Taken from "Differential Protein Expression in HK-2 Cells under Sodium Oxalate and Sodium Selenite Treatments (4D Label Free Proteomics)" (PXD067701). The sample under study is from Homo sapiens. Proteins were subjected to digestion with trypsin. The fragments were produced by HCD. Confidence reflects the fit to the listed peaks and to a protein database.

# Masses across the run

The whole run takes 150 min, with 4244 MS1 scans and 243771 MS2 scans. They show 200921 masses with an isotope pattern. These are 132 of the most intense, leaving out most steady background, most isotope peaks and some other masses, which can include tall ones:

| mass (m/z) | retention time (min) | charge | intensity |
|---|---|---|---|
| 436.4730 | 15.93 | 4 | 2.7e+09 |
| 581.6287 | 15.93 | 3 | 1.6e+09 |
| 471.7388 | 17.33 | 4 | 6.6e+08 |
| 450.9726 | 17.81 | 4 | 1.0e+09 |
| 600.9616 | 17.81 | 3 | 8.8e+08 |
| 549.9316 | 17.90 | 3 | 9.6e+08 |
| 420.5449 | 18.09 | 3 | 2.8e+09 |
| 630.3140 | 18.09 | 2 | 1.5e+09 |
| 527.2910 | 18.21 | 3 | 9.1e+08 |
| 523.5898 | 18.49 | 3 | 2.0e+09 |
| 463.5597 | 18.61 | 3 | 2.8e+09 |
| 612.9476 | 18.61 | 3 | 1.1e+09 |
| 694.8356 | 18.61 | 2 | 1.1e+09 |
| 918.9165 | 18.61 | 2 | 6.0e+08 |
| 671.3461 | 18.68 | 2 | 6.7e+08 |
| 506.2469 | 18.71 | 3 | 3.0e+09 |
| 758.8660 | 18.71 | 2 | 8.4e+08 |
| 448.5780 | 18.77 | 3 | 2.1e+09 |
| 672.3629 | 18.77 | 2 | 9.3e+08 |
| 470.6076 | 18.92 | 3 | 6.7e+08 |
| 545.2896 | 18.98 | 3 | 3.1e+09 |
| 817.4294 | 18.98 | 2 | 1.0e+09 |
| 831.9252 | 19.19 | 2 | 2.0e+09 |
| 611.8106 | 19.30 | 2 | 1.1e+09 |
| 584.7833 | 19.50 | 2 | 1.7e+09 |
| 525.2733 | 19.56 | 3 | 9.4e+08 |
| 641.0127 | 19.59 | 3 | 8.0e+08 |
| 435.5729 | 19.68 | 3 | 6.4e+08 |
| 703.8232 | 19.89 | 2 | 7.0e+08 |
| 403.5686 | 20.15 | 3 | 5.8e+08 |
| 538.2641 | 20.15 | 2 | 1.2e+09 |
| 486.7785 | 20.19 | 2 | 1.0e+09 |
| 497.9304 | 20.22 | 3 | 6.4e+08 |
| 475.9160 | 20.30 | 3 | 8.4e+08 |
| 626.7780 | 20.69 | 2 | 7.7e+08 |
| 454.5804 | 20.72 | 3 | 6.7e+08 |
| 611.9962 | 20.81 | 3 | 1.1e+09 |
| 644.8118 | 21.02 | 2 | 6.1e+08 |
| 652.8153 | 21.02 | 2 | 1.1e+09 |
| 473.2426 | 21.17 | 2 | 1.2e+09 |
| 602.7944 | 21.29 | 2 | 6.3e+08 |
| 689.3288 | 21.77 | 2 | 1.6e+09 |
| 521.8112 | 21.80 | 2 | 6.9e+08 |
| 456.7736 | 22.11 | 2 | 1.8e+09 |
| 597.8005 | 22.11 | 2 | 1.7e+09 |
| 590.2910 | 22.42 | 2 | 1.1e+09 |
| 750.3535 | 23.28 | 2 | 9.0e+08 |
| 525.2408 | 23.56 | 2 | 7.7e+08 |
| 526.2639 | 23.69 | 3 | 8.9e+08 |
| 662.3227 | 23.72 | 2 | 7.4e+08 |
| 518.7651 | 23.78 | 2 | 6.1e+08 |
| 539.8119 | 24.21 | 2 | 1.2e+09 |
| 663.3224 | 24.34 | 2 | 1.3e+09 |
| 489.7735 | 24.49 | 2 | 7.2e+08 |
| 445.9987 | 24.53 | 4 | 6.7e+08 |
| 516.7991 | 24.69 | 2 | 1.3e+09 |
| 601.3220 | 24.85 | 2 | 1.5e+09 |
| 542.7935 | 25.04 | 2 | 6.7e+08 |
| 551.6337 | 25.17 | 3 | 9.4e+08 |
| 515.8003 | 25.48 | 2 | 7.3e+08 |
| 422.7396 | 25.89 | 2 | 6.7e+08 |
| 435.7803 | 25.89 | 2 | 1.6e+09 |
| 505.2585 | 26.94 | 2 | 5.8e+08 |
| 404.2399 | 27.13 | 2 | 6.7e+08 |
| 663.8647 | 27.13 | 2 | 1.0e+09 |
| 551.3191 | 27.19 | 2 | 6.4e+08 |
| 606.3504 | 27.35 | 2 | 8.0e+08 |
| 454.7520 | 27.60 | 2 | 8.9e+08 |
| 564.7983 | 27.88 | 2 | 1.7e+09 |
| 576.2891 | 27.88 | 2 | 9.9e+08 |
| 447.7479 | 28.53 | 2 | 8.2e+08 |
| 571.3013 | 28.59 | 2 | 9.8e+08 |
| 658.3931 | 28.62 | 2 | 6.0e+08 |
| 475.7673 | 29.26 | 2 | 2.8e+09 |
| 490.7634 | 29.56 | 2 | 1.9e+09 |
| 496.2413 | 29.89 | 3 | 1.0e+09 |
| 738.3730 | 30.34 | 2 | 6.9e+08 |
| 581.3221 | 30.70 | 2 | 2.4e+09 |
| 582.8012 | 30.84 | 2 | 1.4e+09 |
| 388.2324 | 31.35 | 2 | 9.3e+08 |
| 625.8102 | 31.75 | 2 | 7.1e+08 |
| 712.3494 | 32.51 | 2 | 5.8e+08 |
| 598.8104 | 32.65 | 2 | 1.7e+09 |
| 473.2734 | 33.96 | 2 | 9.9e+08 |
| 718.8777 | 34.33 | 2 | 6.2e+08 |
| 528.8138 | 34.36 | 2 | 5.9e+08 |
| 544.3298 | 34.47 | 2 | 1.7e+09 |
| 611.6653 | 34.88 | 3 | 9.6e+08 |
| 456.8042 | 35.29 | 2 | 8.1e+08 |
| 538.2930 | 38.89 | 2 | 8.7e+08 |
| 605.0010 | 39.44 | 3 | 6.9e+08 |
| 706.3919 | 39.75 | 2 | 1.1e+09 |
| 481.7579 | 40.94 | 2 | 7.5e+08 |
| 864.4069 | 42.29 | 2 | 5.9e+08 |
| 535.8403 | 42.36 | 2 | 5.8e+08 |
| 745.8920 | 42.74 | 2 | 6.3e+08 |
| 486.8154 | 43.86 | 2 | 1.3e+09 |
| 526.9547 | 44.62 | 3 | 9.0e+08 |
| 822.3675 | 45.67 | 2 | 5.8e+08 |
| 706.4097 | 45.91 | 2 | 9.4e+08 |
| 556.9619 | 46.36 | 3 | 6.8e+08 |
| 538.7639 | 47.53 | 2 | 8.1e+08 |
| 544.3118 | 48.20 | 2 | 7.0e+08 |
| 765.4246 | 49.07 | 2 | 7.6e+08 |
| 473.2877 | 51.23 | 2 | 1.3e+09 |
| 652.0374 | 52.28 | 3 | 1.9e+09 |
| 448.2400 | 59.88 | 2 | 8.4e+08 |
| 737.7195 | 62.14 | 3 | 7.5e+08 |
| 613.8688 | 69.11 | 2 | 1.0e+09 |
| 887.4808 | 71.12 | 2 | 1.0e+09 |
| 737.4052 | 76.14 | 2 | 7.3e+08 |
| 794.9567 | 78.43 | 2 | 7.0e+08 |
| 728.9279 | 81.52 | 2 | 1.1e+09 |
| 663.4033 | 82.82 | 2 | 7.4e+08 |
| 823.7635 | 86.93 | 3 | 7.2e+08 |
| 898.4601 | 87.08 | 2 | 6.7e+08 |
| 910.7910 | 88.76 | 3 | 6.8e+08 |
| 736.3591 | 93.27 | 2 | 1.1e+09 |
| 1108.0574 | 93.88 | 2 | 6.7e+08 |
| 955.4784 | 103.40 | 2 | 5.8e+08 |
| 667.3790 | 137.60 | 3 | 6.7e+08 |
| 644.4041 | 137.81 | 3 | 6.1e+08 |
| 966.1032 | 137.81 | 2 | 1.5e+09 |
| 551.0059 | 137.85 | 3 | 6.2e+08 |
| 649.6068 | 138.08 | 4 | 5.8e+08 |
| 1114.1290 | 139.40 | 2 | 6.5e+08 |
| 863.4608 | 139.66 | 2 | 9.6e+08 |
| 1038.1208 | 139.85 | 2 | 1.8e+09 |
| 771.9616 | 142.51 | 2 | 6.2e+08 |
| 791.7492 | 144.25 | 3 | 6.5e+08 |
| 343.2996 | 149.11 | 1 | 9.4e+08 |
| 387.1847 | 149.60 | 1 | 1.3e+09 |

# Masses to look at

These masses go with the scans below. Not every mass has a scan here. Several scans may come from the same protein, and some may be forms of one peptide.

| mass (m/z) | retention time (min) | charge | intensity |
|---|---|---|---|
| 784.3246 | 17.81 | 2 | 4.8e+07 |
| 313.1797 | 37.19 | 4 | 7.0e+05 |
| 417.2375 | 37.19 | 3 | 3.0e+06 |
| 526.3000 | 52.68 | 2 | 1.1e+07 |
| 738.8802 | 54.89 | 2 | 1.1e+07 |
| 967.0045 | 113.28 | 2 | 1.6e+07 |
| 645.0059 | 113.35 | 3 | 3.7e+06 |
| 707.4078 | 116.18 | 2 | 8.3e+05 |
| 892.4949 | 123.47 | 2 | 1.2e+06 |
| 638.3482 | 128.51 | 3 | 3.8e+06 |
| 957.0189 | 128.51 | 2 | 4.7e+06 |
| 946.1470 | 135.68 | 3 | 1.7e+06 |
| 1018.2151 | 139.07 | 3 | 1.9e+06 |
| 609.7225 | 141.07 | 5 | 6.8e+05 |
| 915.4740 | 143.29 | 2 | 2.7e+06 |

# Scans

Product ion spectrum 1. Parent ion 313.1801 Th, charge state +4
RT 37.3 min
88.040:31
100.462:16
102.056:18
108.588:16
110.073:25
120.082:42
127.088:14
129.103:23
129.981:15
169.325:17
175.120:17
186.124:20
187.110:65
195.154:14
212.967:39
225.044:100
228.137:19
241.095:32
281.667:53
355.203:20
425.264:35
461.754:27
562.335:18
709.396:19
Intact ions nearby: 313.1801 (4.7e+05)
Best candidate: DVINVFHHLR (high, 99%)
Peaks accounted for:
187.110  a2
281.667  y4²⁺
120.082  imm. F
425.264  y3
88.040  a1
461.754  y7²⁺
110.073  imm. H
355.203  y5²⁺
709.396  y5
228.137  internal IN
562.335  y4
175.120  y1

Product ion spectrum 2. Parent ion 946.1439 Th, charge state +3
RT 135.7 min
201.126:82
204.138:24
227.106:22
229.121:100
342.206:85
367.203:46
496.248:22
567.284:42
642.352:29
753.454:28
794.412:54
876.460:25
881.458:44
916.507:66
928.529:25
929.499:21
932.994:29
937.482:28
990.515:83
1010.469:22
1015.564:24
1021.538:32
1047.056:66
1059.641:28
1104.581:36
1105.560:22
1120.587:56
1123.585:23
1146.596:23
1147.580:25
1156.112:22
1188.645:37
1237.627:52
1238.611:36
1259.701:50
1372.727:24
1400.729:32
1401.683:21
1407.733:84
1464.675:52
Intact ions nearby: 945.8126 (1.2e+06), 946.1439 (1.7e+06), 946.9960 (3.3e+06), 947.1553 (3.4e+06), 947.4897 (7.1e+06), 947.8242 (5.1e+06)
Best candidate: [-17.0265]-QGWTVLHEAVSTGDPEMVYTVLQHR (low, 60%)
Peaks accounted for:
916.507  y7
1464.675  b14
1015.564  y8
1372.727  y11
1146.596  y9

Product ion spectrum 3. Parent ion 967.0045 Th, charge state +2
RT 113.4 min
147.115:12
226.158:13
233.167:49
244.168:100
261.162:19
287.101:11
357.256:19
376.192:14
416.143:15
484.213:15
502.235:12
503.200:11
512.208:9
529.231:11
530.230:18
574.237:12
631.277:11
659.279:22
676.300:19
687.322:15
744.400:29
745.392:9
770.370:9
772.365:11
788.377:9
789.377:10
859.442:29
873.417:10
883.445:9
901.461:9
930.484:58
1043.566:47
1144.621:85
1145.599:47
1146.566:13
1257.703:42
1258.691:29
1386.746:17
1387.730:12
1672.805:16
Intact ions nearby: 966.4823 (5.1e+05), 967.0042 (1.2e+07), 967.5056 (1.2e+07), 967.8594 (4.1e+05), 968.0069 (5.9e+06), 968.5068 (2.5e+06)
Best candidate: FLDGNELTLADC[+57.0215]NLLPK (high, 99%)
Peaks accounted for:
244.168  y2
1144.621  y10
930.484  y8
233.167  a2
1043.566  y9
1257.703  y11
859.442  y7
659.279  b6-NH3
357.256  y3
676.300  b6
261.162  b2
530.230  b5-NH3
1386.746  y12
1672.805  b15-NH3
416.143  internal DGNE
376.192  b3
226.158  y2-H2O
147.115  y1
772.365  b7-NH3
287.101  internal DGN
503.200  internal DC[+57.0215]NL
789.377  b7
873.417  b8-NH3

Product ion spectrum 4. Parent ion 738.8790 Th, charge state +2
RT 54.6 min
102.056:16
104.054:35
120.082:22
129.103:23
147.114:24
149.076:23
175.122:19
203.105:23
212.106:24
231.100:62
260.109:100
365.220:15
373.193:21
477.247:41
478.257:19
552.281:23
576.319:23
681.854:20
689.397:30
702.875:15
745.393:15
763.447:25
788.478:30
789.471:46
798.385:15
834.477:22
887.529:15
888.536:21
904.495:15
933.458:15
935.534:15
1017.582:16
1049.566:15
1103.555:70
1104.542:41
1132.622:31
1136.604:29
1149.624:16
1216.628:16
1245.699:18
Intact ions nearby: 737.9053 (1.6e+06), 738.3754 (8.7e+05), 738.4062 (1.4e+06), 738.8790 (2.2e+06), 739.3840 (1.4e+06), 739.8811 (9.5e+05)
Best candidate: NPESNTAGLDIFAK (high, 99%)
Peaks accounted for:
689.397  y6-NH3
1136.604  y11
763.447  y7
147.114  y1
212.106  b2
576.319  y5-NH3
129.103  y1-H2O
120.082  imm. F
834.477  y8
681.854  y13²⁺
102.056  imm. E
1049.566  y10
935.534  y9
365.220  y3

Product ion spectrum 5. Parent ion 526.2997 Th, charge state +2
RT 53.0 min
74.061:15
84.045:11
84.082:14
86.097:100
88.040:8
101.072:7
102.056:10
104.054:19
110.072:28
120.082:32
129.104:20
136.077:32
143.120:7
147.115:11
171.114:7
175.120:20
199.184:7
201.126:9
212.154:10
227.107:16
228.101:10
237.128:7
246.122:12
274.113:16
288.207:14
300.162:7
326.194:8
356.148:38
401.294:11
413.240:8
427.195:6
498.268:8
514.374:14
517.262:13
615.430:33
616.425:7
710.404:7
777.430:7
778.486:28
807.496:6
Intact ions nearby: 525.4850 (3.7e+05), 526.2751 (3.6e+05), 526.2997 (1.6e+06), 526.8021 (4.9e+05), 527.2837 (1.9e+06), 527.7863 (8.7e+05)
Best candidate: DGTYTLIIR (high, 99%)
Peaks accounted for:
86.097  imm. L/I
615.430  y5
136.077  imm. Y
778.486  y6
175.120  y1
74.061  imm. T
514.374  y4
288.207  y2
401.294  y3
88.040  a1

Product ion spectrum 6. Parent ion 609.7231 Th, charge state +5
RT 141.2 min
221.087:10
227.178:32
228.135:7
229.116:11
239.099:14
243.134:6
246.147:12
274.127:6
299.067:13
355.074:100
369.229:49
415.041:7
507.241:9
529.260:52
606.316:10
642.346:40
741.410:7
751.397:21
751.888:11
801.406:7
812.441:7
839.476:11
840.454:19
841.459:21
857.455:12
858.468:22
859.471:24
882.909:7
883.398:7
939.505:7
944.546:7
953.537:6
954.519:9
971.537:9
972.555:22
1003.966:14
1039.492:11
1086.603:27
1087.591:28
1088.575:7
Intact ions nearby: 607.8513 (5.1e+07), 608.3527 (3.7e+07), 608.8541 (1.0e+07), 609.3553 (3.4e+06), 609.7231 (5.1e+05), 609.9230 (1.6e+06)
Best candidate: LLYGTEVHTDTNKIEEFLEAVLC[+57.0215]PPR (low, 60%)
Peaks accounted for:
529.260  y4
369.229  y3
642.346  y5
227.178  b2
606.316  p-NH3⁵⁺
741.410  y6

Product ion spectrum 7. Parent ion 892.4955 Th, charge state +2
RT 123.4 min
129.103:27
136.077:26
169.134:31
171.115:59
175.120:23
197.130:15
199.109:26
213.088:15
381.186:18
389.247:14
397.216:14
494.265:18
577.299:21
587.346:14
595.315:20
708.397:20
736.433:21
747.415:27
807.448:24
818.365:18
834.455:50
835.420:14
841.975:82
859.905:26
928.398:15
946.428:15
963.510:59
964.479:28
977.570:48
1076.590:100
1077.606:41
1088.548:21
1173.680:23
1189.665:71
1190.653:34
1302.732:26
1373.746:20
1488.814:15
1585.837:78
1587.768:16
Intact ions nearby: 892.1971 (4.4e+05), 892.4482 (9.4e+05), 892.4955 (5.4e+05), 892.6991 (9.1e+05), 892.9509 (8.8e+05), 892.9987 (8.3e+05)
Best candidate: TPPDALILESPFTNIR (high, 99%)
Peaks accounted for:
1076.590  y9
841.975  y15²⁺
1585.837  y14
1189.665  y10
963.510  y8
171.115  a2
834.455  y7
747.415  y6
199.109  b2
1302.732  y11
175.120  y1
577.299  b6-H2O
708.397  b7
595.315  b6
494.265  internal PPDAL
1488.814  y13
213.088  internal PD

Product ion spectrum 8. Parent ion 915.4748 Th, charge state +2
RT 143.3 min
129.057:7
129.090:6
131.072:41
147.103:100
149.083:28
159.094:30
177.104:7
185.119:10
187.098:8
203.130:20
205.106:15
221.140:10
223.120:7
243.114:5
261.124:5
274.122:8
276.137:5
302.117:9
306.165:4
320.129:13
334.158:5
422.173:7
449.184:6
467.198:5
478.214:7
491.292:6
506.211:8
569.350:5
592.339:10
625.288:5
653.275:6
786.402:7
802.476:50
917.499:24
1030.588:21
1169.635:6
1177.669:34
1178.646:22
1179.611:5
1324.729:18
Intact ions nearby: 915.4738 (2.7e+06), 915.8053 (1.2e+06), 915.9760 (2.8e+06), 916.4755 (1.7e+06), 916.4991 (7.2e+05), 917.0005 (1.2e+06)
Best candidate: GFDWFFLDPITSSGIK (fairly high, 90%)
Peaks accounted for:
802.476  y8
1177.669  y11
159.094  imm. W
917.499  y9
1030.588  y10
1324.729  y12
320.129  b3
592.339  y6
302.117  b3-H2O
506.211  b4
478.214  a4
177.104  a2
653.275  b5
491.292  y5
449.184  internal FDW
625.288  a5

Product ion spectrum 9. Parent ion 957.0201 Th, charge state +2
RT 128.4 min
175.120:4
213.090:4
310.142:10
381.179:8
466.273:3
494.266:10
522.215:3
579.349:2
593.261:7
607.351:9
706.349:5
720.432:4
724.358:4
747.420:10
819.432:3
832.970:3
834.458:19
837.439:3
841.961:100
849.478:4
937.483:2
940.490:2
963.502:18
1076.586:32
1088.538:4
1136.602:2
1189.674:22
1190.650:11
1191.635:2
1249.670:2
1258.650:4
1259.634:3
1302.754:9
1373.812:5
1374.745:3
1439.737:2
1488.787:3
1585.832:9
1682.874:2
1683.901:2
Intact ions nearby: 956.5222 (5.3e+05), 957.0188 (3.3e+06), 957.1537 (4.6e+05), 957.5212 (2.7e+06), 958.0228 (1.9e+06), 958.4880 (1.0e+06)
Relative to scan 7, this peptide measures about 129.05 Da heavier. Shared peaks include that scan's y7, y8, y9, y10, y11, y13, y14 and y15²⁺. Moved by the same mass: that scan's b6 to 724.358 (b7 here), b7 to 837.439 (b8 here).
Best candidate: ETPPDALILESPFTNIR (high, 99%)
Peaks accounted for:
841.961  y15²⁺
1076.586  y9
1189.674  y10
834.458  y7
963.502  y8
310.142  b3-H2O
494.266  internal PPDAL
747.420  y6
1585.832  y14
1302.754  y11
607.351  internal PPDALI
381.179  internal PPDA
593.261  b6-H2O
1373.812  y12
706.349  b7-H2O
175.120  y1
724.358  b7
213.090  b2-H2O
837.439  b8
832.970  y15-H2O²⁺
522.215  b5-H2O
819.432  b8-H2O
1488.787  y13

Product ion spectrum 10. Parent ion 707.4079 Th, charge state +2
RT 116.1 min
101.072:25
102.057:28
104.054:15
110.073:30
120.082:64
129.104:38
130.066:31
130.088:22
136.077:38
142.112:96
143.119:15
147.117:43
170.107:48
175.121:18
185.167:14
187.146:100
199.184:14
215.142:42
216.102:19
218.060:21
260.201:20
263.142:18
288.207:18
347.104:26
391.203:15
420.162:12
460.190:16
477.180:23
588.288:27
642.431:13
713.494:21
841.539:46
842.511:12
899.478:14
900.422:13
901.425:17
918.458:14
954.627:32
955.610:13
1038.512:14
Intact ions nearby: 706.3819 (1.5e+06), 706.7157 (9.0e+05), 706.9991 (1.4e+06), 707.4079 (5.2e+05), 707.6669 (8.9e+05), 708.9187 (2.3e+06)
Best candidate: GC[+57.0215]ELIQAAGILLR (high, 99%)
Peaks accounted for:
841.539  y8
954.627  y9
102.057  imm. E
347.104  b3
101.072  imm. Q
218.060  b2
288.207  y2
175.121  y1
460.190  b4
900.422  b9
642.431  y6

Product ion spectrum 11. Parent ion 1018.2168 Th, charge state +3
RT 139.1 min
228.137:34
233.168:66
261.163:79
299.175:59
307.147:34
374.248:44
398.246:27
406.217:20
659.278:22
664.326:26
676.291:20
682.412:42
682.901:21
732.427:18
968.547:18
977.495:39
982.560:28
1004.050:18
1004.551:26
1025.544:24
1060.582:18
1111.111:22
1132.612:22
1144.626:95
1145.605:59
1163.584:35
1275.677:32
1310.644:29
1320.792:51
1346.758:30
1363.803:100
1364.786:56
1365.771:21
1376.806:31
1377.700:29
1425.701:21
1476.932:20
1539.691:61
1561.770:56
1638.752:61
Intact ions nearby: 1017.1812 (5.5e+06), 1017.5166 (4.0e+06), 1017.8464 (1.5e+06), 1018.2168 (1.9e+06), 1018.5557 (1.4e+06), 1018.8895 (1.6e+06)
Best candidate: unknown

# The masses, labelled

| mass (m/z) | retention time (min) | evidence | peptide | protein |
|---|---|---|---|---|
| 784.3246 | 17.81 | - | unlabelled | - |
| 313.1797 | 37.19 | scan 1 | DVINVFHHLR | CCNL1 |
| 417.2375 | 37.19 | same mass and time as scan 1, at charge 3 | DVINVFHHLR | CCNL1 |
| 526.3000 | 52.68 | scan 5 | DGTYTLIIR | PSMD3 |
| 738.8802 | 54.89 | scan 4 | NPESNTAGLDIFAK | CLIC1 |
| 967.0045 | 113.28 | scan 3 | FLDGNELTLADC[+57.0215]NLLPK | CLIC1 |
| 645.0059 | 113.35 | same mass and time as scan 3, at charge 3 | FLDGNELTLADC[+57.0215]NLLPK | CLIC1 |
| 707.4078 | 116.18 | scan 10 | GC[+57.0215]ELIQAAGILLR | CCNL1 (or a close relative) |
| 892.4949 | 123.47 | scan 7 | TPPDALILESPFTNIR | ABHD12 |
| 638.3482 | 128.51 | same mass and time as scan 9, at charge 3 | ETPPDALILESPFTNIR | ABHD12 |
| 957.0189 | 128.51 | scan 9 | ETPPDALILESPFTNIR | ABHD12 |
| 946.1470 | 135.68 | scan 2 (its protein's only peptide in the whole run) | [-17.0265]-QGWTVLHEAVSTGDPEMVYTVLQHR (uncertain) | ANKRD13A, if the peptide is right (rests on one peptide) |
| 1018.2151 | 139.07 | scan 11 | unlabelled | - |
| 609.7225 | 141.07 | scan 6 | LLYGTEVHTDTNKIEEFLEAVLC[+57.0215]PPR (uncertain) | CLIC1, if the peptide is right |
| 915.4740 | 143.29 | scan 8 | GFDWFFLDPITSSGIK | ABHD12 |

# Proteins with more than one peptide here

- Scans 1 and 10: 2 peptides of Cyclin-L1 (CCNL1, Q9UK58). These scans cover residues 86-98 and 148-157 of its 526 residues. 1 of the peptides could also come from a close relative.
- Scans 3 and 4: 2 peptides of Chloride intracellular channel protein 1 (CLIC1, O00299). These scans cover residues 100-113 and 167-183 of its 241 residues. Scan 6 may belong here too.
- Scans 7, 8 and 9: 3 peptides of Lysophosphatidylserine lipase ABHD12 (ABHD12, Q8N2K0). These scans cover residues 263-279 and 296-311 of its 398 residues.